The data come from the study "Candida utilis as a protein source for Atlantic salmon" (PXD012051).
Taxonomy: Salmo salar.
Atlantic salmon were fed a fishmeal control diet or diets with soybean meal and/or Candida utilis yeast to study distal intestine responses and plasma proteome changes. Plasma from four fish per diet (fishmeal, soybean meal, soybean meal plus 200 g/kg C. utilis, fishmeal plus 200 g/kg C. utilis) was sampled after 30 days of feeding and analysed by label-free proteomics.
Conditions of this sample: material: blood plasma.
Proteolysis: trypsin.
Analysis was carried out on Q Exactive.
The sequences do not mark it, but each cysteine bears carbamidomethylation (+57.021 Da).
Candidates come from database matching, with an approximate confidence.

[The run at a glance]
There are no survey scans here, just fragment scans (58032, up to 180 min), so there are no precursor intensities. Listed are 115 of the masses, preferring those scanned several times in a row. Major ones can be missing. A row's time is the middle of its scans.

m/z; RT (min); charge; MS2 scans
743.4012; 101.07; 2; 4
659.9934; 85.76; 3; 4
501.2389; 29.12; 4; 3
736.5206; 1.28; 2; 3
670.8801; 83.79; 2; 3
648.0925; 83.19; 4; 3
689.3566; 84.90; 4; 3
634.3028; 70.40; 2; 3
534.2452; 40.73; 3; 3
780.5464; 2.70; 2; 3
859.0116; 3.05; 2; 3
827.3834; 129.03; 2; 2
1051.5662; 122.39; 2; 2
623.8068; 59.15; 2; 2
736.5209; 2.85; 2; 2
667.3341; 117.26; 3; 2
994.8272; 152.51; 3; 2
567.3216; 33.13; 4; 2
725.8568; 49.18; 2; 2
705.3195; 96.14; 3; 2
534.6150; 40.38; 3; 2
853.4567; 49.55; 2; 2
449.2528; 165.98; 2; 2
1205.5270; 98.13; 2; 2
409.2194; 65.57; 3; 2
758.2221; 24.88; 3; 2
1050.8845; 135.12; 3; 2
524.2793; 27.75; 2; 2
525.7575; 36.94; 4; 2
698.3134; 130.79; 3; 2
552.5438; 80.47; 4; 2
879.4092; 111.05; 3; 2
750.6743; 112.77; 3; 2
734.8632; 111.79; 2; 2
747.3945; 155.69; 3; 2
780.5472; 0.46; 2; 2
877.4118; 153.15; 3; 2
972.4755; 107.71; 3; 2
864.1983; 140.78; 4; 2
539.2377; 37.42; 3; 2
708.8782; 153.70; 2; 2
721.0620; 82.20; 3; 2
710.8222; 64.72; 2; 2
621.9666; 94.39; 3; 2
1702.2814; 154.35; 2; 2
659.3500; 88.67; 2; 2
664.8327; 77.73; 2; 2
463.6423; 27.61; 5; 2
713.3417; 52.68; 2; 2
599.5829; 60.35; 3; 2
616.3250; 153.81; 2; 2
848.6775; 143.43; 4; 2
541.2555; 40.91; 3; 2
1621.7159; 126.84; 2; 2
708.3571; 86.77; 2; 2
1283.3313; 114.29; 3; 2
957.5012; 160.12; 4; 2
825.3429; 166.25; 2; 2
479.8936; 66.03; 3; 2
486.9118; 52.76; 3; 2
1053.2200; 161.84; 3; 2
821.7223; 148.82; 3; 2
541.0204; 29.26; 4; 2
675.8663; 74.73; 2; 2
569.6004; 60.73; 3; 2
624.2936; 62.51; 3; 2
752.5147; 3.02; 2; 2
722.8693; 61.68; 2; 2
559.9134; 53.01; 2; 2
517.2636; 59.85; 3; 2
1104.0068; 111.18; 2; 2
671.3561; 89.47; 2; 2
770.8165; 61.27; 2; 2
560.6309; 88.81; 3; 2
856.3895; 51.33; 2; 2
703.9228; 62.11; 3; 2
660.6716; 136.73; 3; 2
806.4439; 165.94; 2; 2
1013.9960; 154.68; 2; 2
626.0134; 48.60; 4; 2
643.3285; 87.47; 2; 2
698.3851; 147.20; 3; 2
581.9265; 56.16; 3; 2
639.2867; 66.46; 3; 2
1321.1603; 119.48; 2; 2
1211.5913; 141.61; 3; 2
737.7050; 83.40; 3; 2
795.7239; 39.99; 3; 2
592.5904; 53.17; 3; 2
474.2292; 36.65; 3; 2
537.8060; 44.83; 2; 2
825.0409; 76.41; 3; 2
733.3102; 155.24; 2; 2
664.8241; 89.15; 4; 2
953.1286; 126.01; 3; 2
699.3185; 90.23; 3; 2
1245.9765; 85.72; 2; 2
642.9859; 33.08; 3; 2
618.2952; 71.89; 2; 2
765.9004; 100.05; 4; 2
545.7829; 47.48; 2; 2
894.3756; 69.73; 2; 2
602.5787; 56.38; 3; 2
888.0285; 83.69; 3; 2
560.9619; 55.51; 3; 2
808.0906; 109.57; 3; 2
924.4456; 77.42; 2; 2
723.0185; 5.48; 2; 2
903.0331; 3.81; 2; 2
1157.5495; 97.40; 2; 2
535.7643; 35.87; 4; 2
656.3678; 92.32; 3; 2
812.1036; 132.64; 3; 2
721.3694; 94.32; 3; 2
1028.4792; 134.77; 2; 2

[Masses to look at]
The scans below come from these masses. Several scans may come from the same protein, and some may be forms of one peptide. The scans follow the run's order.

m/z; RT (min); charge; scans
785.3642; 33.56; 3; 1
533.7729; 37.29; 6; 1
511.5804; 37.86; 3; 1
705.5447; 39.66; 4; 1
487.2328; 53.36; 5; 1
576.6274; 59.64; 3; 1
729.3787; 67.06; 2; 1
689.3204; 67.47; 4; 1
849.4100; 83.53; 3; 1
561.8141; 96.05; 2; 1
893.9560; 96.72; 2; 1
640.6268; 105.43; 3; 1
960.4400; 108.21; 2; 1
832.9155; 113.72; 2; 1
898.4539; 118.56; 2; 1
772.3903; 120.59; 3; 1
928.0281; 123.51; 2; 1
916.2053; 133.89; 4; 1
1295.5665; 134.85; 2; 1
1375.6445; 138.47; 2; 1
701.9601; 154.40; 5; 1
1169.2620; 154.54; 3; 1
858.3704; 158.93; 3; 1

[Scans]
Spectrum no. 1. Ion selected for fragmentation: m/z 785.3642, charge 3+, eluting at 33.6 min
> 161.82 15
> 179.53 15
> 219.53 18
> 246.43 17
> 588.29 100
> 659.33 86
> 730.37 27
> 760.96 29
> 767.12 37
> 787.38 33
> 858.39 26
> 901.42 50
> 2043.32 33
Peak identities:
588.29 y6
659.33 y7 +A
730.37 y8 +A
787.38 y9 +G
901.42 y10 +N
Possible sequences:
#1 GETGPAGPKGEAGASGENGAAGAMGPR (confidence 60%)

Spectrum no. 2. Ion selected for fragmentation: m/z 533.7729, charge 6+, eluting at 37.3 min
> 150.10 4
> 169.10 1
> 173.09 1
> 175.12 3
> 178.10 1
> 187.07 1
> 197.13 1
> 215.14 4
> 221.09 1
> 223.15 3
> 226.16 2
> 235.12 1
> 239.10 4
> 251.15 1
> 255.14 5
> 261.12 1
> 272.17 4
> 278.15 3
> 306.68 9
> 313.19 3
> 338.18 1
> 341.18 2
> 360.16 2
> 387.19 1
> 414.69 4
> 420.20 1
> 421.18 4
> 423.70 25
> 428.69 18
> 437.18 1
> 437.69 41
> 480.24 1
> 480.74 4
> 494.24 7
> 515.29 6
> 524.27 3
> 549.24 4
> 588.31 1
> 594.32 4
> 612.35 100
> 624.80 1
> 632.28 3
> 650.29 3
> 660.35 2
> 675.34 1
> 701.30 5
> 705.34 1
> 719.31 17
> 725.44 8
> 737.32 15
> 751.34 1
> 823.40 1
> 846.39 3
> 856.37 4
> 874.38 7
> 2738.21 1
Peak identities: no assignments
Possible sequences: no reliable match

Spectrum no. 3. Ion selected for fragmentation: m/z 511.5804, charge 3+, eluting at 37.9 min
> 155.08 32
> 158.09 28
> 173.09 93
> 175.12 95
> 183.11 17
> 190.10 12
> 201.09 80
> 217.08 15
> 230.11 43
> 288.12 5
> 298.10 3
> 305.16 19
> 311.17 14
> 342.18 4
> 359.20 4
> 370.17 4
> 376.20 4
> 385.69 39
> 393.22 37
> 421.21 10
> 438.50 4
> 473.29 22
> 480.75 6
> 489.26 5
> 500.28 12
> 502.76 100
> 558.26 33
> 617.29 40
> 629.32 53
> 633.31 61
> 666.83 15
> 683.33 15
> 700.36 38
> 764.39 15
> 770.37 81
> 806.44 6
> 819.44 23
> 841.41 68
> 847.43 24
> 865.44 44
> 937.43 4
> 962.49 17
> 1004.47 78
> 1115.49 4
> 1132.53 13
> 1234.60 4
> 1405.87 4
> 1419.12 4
Peak identities:
175.12 y1 +R
473.29 y4 +NLA
633.31 y5 +C
770.37 y6 +H
385.69 y6^2
841.41 y7 +A
421.21 y7^2
1004.47 y8 +Y
1132.53 y9 +Q
617.29 y10^2 +T
666.83 y11^2 +V
201.09 b2 +AE
158.09 y1-17
558.26 y9-17^2
173.09 a2
230.11 internal TQ
298.10 internal HC
Possible sequences:
#1 AEVTQYAHCNLAR (confidence 99%)
Apparently also in the isolation window: RTELEAFR (2+), giving y3 393.22, b4 500.28, b5 629.32, b6 700.36, y6 764.39, b7 847.43, y7 865.44

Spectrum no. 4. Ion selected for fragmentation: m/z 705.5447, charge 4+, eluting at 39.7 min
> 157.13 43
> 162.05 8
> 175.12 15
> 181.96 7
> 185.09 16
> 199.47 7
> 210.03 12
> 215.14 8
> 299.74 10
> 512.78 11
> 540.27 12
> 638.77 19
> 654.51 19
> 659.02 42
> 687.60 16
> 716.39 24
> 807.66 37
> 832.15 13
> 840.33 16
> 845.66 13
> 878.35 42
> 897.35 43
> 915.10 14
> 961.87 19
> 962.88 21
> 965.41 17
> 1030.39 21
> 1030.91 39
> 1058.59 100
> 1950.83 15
Peak identities:
175.12 y1 +R
638.77 y10^2
840.33 y14^2
897.35 y15^2 +N
961.87 y16^2 +E
1030.39 y17^2 +H
845.66 y21^3
157.13 a2
Possible sequences:
#1 AIPDSCLHENGGCEHFCEEEGGRR isolated at M+3 (confidence 90%)

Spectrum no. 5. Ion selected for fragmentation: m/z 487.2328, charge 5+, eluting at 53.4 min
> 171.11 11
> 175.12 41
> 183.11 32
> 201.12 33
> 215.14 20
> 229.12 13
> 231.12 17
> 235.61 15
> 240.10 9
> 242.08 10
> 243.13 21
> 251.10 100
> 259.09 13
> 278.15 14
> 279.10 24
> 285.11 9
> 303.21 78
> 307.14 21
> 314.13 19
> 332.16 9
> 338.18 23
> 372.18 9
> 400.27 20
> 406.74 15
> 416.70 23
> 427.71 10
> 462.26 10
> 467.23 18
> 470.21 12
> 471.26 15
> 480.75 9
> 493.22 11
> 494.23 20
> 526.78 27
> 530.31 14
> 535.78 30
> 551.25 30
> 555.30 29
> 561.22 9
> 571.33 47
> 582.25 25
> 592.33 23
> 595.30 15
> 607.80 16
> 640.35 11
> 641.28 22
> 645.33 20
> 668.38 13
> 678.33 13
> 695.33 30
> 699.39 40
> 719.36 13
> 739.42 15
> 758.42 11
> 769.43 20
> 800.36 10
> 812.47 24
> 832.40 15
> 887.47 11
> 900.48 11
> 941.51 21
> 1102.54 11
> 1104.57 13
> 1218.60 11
Peak identities:
175.12 y1 +R
303.21 y2 +K
555.30 y4 +HD
278.15 y4^2
668.38 y5 +I
769.43 y6 +T
1104.57 y9 +GFM
1218.60 y10 +N
678.33 y11^2 +H
231.12 b2 +MV
332.16 b3 +T
561.22 b5-18
314.13 internal PTD
467.23 internal TDIH
Possible sequences:
#1 MVTCSAPTDIHNGFMTIHDKR isolated at M+1 (confidence 99%)

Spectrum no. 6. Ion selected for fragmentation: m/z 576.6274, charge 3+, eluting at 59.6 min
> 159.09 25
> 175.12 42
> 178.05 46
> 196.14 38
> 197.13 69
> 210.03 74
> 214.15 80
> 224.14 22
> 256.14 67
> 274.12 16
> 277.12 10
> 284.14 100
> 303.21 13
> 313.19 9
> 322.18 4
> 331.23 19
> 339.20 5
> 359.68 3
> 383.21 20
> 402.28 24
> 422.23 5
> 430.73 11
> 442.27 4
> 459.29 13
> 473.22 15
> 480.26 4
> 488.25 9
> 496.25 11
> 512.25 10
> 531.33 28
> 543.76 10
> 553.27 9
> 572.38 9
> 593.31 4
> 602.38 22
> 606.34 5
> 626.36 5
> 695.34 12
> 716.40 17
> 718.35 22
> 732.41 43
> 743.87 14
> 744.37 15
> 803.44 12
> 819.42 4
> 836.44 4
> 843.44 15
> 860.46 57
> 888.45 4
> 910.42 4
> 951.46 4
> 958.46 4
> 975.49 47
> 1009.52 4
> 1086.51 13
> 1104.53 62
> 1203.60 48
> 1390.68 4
Peak identities:
175.12 y1 +R
303.21 y2 +K
402.28 y3 +V
531.33 y4 +E
716.40 y6 +NA
803.44 y7 +S
860.46 y8 +G
430.73 y8^2
975.49 y9 +D
488.25 y9^2
1104.53 y10 +E
1203.60 y11 +V
695.34 y12^2 +W
743.87 y13^2 +P
496.25 y13^3
339.20 b3 +QLP
843.44 y8-17
422.23 y8-17^2
958.46 y9-17
1086.51 y10-18
543.76 y10-18^2
224.14 b2-18
322.18 b3-17
606.34 b5-18
214.15 a2
256.14 internal PW-28
284.14 internal PW
383.21 internal PWV
512.25 internal PWVE
159.09 immonium W
744.37 y13^2 isotope
Possible sequences:
#1 QLPWVEDGSNAEVKR (confidence 99%)

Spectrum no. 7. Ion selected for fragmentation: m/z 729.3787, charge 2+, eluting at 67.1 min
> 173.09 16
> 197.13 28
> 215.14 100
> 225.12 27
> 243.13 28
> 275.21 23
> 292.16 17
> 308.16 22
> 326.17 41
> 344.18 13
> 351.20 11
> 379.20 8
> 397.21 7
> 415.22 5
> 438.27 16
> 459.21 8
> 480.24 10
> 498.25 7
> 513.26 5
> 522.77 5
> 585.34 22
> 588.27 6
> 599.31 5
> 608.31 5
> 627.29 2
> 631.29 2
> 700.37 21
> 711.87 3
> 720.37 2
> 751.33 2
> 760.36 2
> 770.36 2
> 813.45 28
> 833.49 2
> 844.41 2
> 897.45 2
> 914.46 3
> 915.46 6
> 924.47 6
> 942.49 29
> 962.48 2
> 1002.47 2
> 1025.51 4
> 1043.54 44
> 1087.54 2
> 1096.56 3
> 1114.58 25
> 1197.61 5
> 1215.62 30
Peak identities:
275.21 y2 +KK
438.27 y3 +Y
585.34 y4 +F
700.37 y5 +D
813.45 y6 +L
942.49 y7 +E
1043.54 y8 +T
1114.58 y9 +A
1215.62 y10 +T
608.31 y10^2
243.13 b2 +EL
344.18 b3 +T
513.26 y8-18^2
1096.56 y9-18
1197.61 y10-18
599.31 y10-18^2
225.12 b2-18
326.17 b3-18
397.21 b4-18
498.25 b5-18
627.29 b6-18
1002.47 b9-18
215.14 a2
720.37 prec-18^2
173.09 internal TA
292.16 internal YK
459.21 internal TELD
Possible sequences:
#1 ELTATELDFYKK (confidence 99%)

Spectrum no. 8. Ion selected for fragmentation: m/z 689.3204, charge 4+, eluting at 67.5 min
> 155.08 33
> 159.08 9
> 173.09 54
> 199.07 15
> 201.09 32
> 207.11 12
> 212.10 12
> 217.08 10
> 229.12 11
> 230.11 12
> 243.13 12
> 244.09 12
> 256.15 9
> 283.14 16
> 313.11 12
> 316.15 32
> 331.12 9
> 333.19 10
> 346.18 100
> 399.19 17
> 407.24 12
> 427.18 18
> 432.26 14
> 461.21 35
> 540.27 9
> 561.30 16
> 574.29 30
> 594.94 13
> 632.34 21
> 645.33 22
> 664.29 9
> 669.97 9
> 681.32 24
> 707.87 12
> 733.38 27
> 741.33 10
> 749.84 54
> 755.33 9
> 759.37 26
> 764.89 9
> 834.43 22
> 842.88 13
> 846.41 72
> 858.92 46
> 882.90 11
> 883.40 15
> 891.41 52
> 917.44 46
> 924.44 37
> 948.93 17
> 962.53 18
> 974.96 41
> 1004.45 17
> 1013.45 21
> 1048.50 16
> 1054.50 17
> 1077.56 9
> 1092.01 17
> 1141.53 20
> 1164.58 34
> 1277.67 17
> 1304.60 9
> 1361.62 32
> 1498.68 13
Peak identities: no assignments
Possible sequences: unassigned

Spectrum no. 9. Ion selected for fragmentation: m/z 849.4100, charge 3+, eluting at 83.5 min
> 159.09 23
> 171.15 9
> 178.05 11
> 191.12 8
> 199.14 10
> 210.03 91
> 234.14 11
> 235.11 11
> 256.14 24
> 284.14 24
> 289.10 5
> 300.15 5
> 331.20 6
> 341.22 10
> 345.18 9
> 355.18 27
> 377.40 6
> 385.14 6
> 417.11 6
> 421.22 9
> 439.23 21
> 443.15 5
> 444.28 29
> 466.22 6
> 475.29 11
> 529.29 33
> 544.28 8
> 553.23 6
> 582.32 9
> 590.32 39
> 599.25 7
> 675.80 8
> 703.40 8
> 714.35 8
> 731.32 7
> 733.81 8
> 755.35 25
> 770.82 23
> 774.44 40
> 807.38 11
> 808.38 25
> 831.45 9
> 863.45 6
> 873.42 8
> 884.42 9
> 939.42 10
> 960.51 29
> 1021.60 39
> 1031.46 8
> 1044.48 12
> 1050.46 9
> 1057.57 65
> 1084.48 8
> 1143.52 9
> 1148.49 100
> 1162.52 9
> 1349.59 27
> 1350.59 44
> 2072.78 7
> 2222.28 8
Peak identities:
234.14 y2 +SK
475.29 y4 +LQ
590.32 y5 +D
703.40 y6 +I
774.44 y7 +A
960.51 y8 +W
1057.57 y9 +P
529.29 y9^2
439.23 b4
714.35 b6 +FQ
1044.48 b9 +NTD
345.18 y3-17
421.22 b4-18
1084.48 b10-17
300.15 internal AID
355.18 internal PWA
159.09 immonium W
Possible sequences:
#1 HTTVFQNTDGNSGEPWAIDLQSK isolated at M+1 (confidence 85%)

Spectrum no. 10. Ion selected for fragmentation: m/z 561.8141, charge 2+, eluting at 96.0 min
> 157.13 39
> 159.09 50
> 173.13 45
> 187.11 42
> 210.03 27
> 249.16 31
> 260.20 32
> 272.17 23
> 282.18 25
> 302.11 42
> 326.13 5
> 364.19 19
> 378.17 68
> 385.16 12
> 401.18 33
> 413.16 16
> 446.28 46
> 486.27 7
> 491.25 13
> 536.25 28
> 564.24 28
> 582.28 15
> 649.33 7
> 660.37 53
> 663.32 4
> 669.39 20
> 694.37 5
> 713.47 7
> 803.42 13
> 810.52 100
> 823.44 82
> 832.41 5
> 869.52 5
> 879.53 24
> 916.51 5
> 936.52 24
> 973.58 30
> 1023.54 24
Peak identities:
260.20 y2 +IK
446.28 y3 +W
660.37 y5 +VD
823.44 y6 +Y
936.52 y7 +I
187.11 b2 +VS
282.18 b3-18
364.19 internal SIY
378.17 internal YVD
401.18 internal VDW
491.25 internal IYVD
564.24 internal YVDW
159.09 immonium W
Possible sequences:
#1 VSIYVDWIK (confidence 99%)

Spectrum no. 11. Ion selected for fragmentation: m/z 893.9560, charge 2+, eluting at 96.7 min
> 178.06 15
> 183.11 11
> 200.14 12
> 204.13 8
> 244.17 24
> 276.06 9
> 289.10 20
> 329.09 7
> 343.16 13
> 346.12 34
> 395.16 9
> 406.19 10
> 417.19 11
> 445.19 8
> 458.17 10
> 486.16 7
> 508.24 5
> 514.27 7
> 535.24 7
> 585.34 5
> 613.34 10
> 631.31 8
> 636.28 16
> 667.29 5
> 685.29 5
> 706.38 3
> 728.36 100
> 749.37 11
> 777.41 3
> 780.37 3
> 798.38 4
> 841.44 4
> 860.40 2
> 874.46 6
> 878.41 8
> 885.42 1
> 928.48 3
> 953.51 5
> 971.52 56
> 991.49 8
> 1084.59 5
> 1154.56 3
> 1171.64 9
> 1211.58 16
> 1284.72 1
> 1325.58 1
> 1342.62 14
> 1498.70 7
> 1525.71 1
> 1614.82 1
Peak identities:
244.17 y2 +PK
706.38 y6
777.41 y7 +A
874.46 y8 +P
971.52 y9 +P
1084.59 y10 +L
1171.64 y11 +S
1284.72 y12 +L
343.16 b3 +QVD
953.51 y9-18
486.16 b4-17
685.29 b6-18
798.38 b7-18
1525.71 b14-18
200.14 a2
514.27 internal PPATF
613.34 internal PPATFV
631.31 internal PATFVD
Possible sequences:
#1 QVDCLSLPPATFVDPK (confidence 99%)
Apparently also in the isolation window: CQGVMGYLELTESDGK (2+), giving y2 204.13, b2 289.10, b3 346.12, y4 406.19, b4 445.19, y5 535.24, y6 636.28, y7 749.37, y8 878.41, y9 991.49, y10 1154.56, y11 1211.58, y12 1342.62, y14 1498.70

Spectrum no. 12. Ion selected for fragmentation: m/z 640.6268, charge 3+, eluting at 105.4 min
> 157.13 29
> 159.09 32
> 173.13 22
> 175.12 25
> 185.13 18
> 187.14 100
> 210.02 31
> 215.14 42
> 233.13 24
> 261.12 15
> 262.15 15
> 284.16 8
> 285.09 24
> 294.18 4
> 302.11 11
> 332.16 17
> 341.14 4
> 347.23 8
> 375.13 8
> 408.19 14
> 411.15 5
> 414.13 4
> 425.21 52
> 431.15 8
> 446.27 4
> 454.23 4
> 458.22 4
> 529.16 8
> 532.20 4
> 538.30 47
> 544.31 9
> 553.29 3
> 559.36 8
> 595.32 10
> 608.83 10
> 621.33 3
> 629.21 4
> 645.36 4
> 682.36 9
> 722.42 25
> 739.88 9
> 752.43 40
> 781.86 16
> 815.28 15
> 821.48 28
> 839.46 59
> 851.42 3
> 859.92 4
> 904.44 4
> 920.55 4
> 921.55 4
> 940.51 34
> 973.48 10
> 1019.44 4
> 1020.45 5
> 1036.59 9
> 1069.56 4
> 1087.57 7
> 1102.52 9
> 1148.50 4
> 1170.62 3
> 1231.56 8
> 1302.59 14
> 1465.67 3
Peak identities:
175.12 y1 +R
262.15 y2 +S
425.21 y3 +Y
538.30 y4 +L
752.43 y6 +LT
839.46 y7 +S
940.51 y8 +T
1087.57 y9 +F
302.11 b2 +WD
431.15 b3 +E
408.19 y3-17
621.33 y5-18
1069.56 y9-18
1170.62 y10-18
815.28 b7-18
159.09 immonium W
Possible sequences:
#1 WDEDGETFTSLTLYSR (confidence 99%)
Apparently also in the isolation window: TLAAPYAEEYKEQMFK (3+), giving b2 215.14, y2 294.18, y7 973.48, y8 1102.52, y9 1231.56, y11 1465.67

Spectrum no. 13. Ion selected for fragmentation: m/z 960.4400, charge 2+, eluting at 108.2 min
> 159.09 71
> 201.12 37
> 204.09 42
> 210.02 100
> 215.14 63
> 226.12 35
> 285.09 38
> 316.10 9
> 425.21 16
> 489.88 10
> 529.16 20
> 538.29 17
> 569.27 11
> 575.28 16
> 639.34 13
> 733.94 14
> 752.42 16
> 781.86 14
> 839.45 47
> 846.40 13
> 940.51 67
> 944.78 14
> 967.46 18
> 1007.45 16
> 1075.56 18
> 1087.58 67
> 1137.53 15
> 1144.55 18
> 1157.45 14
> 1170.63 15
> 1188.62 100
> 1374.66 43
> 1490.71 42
Same neutral mass as scan 12, in a different charge state, but 3 min later. The peaks in common include that scan's y3, y4, y6, y7, y8 and y9.
Peak identities:
425.21 y3 +YSR
538.29 y4 +L
639.34 y5 +T
752.42 y6 +L
839.45 y7 +S
940.51 y8 +T
1087.58 y9 +F
1188.62 y10 +T
1374.66 y12 +GE
201.12 internal SL
215.14 internal LT
159.09 immonium W
Possible sequences:
#1 WDEDGETFTSLTLYSR (confidence 99%)

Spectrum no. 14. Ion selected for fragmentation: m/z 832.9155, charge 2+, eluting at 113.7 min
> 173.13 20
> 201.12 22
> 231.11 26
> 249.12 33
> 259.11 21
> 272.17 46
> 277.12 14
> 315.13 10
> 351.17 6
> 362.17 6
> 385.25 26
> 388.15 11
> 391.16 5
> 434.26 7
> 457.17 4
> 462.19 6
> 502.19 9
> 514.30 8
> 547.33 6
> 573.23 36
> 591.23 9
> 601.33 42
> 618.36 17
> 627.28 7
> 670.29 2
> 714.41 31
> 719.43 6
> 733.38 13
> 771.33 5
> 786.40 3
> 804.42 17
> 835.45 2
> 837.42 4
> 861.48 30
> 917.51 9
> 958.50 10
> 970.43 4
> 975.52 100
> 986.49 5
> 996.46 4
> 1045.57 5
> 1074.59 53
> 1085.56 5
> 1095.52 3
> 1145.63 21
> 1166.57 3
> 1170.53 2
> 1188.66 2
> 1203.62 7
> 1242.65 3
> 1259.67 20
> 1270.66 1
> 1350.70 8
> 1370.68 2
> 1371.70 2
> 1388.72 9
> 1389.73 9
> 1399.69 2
Peak identities:
272.17 y2 +PR
385.25 y3 +I
514.30 y4 +E
601.33 y5 +S
714.41 y6 +I
861.48 y7 +F
975.52 y8 +N
1074.59 y9 +V
1145.63 y10 +A
1259.67 y11 +N
1388.72 y12 +E
277.12 b2 +EF
958.50 y8-17
1242.65 y11-17
1371.70 y12-17
259.11 b2-18
388.15 b3-18
502.19 b4-18
573.23 b5-18
249.12 a2
173.13 internal IS-28
201.12 internal IS
315.13 internal ENA
391.16 internal FEN
1389.73 y12 isotope
Possible sequences:
#1 EFENAVNFISEIPR (confidence 99%)

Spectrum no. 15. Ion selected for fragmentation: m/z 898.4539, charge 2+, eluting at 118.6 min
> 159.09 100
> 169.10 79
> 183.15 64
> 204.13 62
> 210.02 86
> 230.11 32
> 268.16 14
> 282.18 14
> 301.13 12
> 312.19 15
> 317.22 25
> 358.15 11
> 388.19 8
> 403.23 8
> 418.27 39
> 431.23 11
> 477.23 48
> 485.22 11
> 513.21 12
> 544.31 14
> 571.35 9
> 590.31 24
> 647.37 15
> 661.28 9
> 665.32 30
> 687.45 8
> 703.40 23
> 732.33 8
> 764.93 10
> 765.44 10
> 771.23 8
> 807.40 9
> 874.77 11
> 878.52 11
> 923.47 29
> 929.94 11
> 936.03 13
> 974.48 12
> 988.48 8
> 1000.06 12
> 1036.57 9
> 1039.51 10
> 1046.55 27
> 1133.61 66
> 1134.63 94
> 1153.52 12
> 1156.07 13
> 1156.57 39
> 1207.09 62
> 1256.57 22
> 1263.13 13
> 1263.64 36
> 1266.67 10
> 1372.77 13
Peak identities:
477.23 y4
590.31 y5 +I
703.40 y6 +L
923.47 y8 +GY
1036.57 y9 +L
1133.61 y10 +P
230.11 b3 +TAG
661.28 b6 +WNM
513.21 b5-17
268.16 internal PLG
358.15 internal GWN
431.23 internal PLGY
544.31 internal PLGYL
159.09 immonium W
Possible sequences:
#1 TAGWNMPLGYLIDQSK isolated at M+2 (confidence 90%)

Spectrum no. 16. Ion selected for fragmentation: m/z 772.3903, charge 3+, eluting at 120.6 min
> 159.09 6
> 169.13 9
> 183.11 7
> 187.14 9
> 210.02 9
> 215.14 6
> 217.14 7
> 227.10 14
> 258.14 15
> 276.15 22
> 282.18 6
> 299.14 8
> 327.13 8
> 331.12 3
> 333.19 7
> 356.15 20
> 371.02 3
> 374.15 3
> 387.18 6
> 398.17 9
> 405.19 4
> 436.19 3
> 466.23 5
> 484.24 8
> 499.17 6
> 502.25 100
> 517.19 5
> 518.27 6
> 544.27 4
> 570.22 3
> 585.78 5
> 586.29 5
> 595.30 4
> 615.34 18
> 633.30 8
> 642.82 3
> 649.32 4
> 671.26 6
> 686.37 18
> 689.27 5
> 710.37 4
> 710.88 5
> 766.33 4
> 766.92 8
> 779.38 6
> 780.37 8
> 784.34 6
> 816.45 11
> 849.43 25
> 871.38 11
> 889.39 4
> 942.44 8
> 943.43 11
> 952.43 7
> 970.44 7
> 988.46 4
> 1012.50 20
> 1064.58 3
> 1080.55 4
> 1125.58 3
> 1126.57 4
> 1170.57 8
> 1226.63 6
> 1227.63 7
Peak identities: no assignments
Possible sequences: unidentified

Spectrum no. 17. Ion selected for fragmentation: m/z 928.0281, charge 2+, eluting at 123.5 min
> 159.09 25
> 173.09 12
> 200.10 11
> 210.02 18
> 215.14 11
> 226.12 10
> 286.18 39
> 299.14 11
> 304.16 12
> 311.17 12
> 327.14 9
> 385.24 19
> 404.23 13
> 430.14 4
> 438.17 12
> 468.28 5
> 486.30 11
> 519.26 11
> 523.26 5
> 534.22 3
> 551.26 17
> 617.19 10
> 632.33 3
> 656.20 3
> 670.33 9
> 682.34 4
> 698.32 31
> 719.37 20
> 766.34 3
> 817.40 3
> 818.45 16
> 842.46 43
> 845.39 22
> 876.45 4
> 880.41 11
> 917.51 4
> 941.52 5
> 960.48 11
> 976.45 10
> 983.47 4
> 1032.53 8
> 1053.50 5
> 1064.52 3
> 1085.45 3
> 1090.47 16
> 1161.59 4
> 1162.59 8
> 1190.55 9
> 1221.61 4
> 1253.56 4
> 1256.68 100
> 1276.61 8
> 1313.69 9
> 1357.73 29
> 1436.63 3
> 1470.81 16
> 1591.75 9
Peak identities:
842.46 y7
941.52 y8 +V
1256.68 y11 +PFA
1357.73 y12 +T
1470.81 y13 +I
173.09 b2 +TA
286.18 b3 +I
385.24 b4 +V
Possible sequences:
#1 TAIVITPFAVPVCLPTR (confidence 99%)

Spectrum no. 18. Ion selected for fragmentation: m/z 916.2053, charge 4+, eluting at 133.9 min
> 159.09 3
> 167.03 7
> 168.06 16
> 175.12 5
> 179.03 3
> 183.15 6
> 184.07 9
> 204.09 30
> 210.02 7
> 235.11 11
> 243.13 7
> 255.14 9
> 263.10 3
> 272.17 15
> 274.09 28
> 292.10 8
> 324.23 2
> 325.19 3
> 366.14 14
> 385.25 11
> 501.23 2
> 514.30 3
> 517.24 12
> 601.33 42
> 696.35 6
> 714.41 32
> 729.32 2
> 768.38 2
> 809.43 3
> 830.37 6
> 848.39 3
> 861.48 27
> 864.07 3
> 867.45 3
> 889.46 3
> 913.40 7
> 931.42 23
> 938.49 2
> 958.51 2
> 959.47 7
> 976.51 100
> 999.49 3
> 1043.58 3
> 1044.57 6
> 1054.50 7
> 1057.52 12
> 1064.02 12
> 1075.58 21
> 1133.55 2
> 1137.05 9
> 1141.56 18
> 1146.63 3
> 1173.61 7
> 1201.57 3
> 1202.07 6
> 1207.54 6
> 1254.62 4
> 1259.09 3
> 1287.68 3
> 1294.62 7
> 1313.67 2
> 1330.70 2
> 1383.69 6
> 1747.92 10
Compared with scan 14, the neutral mass is about 1996.98 Da heavier. Recurring here: that scan's y2, y3, y4, y5, y6 and y7.
Peak identities:
175.12 y1 +R
272.17 y2 +P
385.25 y3 +I
514.30 y4 +E
601.33 y5 +S
714.41 y6 +I
861.48 y7 +F
976.51 y8 +N(+0.98)
1075.58 y9 +V
1146.63 y10 +A
517.24 b4
729.32 b6 +PD
830.37 b7 +T
931.42 b8 +T
1141.56 b10 +PL
1254.62 b11 +L
1383.69 b12 +E
1137.05 b19^2
1201.57 b20^2 +E
255.14 y2-17
958.51 y8-18
959.47 y8-17
913.40 b8-18
1054.50 b18-18^2
235.11 internal N(+0.98)F-28
243.13 internal LE
263.10 internal N(+0.98)F
324.23 internal PLL
696.35 internal PLLEDQ
1202.07 b20^2 isotope
Possible sequences:
#1 KDLCPDTTPLLEDQIEKEFENAVN(+0.98)FISEIPR (confidence 99%)

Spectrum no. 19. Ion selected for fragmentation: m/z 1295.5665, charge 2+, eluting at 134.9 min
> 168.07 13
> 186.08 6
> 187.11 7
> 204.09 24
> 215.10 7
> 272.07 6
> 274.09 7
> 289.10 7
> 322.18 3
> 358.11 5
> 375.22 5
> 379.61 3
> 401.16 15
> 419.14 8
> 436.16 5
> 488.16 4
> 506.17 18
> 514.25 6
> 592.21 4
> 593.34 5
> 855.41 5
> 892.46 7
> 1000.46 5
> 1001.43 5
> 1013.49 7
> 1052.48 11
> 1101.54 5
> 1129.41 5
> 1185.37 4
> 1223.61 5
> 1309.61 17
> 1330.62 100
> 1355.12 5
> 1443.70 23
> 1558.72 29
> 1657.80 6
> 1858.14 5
Peak identities:
322.18 y2 +FR
593.34 y5 +GTL
855.41 y7 +MM
1013.49 y9 +SA
1330.62 y12 +PGY
1443.70 y13 +L
1558.72 y14 +D
1657.80 y15 +V
289.10 b2 +QC
436.16 b3 +F
272.07 b2-17
419.14 b3-17
506.17 b4-17
592.21 b5-18
1129.41 b9-18
187.11 internal VD-28
215.10 internal VD
Possible sequences:
#1 QCFSSCYVDLPGYSAMMGTLFR (confidence 90%)

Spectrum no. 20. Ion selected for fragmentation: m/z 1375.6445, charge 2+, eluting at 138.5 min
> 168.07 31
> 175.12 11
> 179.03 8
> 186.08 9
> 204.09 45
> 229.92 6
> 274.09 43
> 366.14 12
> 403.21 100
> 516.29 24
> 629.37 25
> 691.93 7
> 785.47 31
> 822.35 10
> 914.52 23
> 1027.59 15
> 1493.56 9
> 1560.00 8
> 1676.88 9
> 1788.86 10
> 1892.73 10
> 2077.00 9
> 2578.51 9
Peak identities:
175.12 y1 +R
403.21 y3 +PM
516.29 y4 +I
629.37 y5 +I
785.47 y7 +GV
914.52 y8 +E
1027.59 y9 +L
1788.86 y15
2077.00 y17 +CQ
Possible sequences:
#1 DYGGPLACQNSDCWVLEGVIIPMR (confidence 90%)

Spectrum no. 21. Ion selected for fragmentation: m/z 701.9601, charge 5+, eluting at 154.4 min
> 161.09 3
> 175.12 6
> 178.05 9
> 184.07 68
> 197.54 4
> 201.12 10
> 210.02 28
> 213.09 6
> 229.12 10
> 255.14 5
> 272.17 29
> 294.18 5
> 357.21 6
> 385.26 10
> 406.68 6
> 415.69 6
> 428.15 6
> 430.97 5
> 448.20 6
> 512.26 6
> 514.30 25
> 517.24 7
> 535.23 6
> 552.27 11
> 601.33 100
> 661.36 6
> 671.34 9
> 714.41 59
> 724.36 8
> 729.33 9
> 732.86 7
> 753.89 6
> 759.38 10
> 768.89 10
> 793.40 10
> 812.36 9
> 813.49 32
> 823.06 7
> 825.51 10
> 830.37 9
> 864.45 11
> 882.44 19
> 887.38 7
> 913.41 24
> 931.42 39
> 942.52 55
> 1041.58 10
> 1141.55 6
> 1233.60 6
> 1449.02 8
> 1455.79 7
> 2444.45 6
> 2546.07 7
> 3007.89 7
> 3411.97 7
Peak identities:
175.12 y1 +R
272.17 y2 +P
385.26 y3 +I
514.30 y4 +E
601.33 y5 +S
714.41 y6 +I
813.49 y7 +V
942.52 y8 +E
1041.58 y9 +V
357.21 b3 +KDL
517.24 b4 +C
729.33 b6 +PD
830.37 b7 +T
415.69 b7^2
931.42 b8 +T
255.14 y2-17
812.36 b7-18
406.68 b7-18^2
913.41 b8-18
201.12 internal IS
213.09 internal PD
229.12 internal DL
552.27 internal PPIED
Possible sequences:
#1 KDLCPDTTPPIEDQIAKEVENAVEVISEIPR (confidence 90%)

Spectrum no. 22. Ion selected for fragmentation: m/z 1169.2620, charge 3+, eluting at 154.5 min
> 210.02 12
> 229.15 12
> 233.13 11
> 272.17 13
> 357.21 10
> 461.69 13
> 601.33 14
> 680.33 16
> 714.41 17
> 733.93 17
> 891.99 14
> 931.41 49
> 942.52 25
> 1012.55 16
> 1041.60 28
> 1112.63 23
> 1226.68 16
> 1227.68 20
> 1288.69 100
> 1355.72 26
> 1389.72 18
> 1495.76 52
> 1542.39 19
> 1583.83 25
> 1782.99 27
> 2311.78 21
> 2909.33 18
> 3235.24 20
The same neutral mass as scan 21, at another charge and at about the same time. Shared peaks include scan 21's b3, b8, y2, y5, y6, y8 and y9.
Peak identities:
272.17 y2 +PR
601.33 y5 +SEI
714.41 y6 +I
942.52 y8 +EV
1041.60 y9 +V
1112.63 y10 +A
1226.68 y11 +N
1355.72 y12 +E
1583.83 y14 +EV
1782.99 y16 +AK
891.99 y16^2
1012.55 y18^2 +QI
357.21 b3 +KDL
931.41 b8
680.33 internal PPIEDQ
1227.68 y11 isotope
Possible sequences:
#1 KDLCPDTTPPIEDQIAKEVENAVEVISEIPR (confidence 90%)

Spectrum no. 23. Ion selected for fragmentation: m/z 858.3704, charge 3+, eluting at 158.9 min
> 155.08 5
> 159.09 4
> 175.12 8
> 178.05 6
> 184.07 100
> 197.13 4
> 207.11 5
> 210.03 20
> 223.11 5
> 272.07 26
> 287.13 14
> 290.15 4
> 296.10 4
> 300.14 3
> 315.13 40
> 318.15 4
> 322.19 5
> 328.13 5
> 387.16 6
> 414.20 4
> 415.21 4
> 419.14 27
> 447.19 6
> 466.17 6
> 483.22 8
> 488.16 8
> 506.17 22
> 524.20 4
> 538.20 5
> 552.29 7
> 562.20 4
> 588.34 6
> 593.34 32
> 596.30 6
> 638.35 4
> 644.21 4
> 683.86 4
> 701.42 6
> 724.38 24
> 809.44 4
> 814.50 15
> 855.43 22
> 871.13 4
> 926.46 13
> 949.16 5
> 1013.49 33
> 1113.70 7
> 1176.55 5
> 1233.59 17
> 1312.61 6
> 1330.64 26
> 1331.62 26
Compared with scan 19, this peptide measures about 17.03 Da lighter. The peaks in common include scan 19's y2, y5, y7, y9 and y12. Shifted by that mass: that scan's b2 to 272.07, b3 to 419.14.
Peak identities:
175.12 y1 +R
322.19 y2 +F
593.34 y5 +GTL
724.38 y6 +M
855.43 y7 +M
926.46 y8 +A
1013.49 y9 +S
1176.55 y10 +Y
1233.59 y11 +G
1330.64 y12 +P
272.07 b2 +(-17.03)-QC
419.14 b3 +F
506.17 b4 +S
1312.61 y12-18
488.16 b4-18
155.08 internal PG
318.15 internal PGY
538.20 internal CYVD
Possible sequences:
#1 (-17.03)-QCFSSCYVDLPGYSAMMGTLFR (confidence 99%)

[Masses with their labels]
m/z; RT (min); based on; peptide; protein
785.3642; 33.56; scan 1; GETGPAGPKGEAGASGENGAAGAMGPR (uncertain); Collagen alpha-1(I) chain (A0A1S3R8F9), if the peptide is right
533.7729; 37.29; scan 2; unassigned; -
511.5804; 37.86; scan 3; AEVTQYAHCNLAR; meltf
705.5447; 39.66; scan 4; AIPDSCLHENGGCEHFCEEEGGRR isolated at M+3; Coagulation factor VII (A0A1S3MXD2)
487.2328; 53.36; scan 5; MVTCSAPTDIHNGFMTIHDKR isolated at M+1; Beta-2-glycoprotein 1 (A0A1S3L8Q0)
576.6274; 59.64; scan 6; QLPWVEDGSNAEVKR; Hepatocyte growth factor-like protein isoform X1 (A0A1S3LE48)
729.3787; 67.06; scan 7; ELTATELDFYKK; Uncharacterized protein LOC106573538 (A0A1S3MLN9)
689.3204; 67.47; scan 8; unassigned; -
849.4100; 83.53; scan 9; HTTVFQNTDGNSGEPWAIDLQSK isolated at M+1; meltf
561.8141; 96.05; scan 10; VSIYVDWIK; a variant or close relative of Hepatocyte growth factor-like protein isoform X1 (A0A1S3LE48)
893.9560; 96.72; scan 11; QVDCLSLPPATFVDPK; Uncharacterized protein LOC106573538 (A0A1S3MLN9)
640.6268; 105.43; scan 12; WDEDGETFTSLTLYSR; a variant or close relative of Uncharacterized protein LOC106573538 (A0A1S3MLN9)
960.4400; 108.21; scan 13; WDEDGETFTSLTLYSR; a variant or close relative of Uncharacterized protein LOC106573538 (A0A1S3MLN9)
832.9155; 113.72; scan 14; EFENAVNFISEIPR; a variant or close relative of Uncharacterized protein LOC106573538 (A0A1S3MLN9)
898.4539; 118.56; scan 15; TAGWNMPLGYLIDQSK isolated at M+2; meltf
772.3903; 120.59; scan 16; unassigned; -
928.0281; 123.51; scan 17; TAIVITPFAVPVCLPTR; Coagulation factor VII (A0A1S3MXD2)
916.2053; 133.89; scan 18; KDLCPDTTPLLEDQIEKEFENAVN(+0.98)FISEIPR; a variant or close relative of Uncharacterized protein LOC106573538 (A0A1S3MLN9)
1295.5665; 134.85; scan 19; QCFSSCYVDLPGYSAMMGTLFR; Hepatocyte growth factor-like protein isoform X1 (A0A1S3LE48)
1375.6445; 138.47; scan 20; DYGGPLACQNSDCWVLEGVIIPMR; Hepatocyte growth factor-like protein isoform X1 (A0A1S3LE48)
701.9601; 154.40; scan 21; KDLCPDTTPPIEDQIAKEVENAVEVISEIPR; Uncharacterized protein LOC106573538 (A0A1S3MLN9)
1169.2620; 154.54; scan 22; KDLCPDTTPPIEDQIAKEVENAVEVISEIPR; Uncharacterized protein LOC106573538 (A0A1S3MLN9)
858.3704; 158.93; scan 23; (-17.03)-QCFSSCYVDLPGYSAMMGTLFR; Hepatocyte growth factor-like protein isoform X1 (A0A1S3LE48)

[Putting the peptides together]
- Scans 3, 9 and 15: 3 peptides of Serotransferrin (meltf, A0A1S3KL73). These scans cover residues 136-151, 565-587 and 599-611 of its 718 residues.
- Scans 4 and 17: 2 peptides of Coagulation factor VII (f7, A0A1S3MXD2). These scans cover residues 125-148 and 293-309 of its 459 residues.
- Scans 6, 10, 19, 20 and 23: 4 peptides of Hepatocyte growth factor-like protein isoform X1 (LOC106566001, A0A1S3LE48) or of its close relatives.
- Scans 7, 11, 12, 13, 14, 18, 21 and 22: 6 peptides of Uncharacterized protein LOC106573538 (LOC106573538, A0A1S3MLN9) or of its close relatives.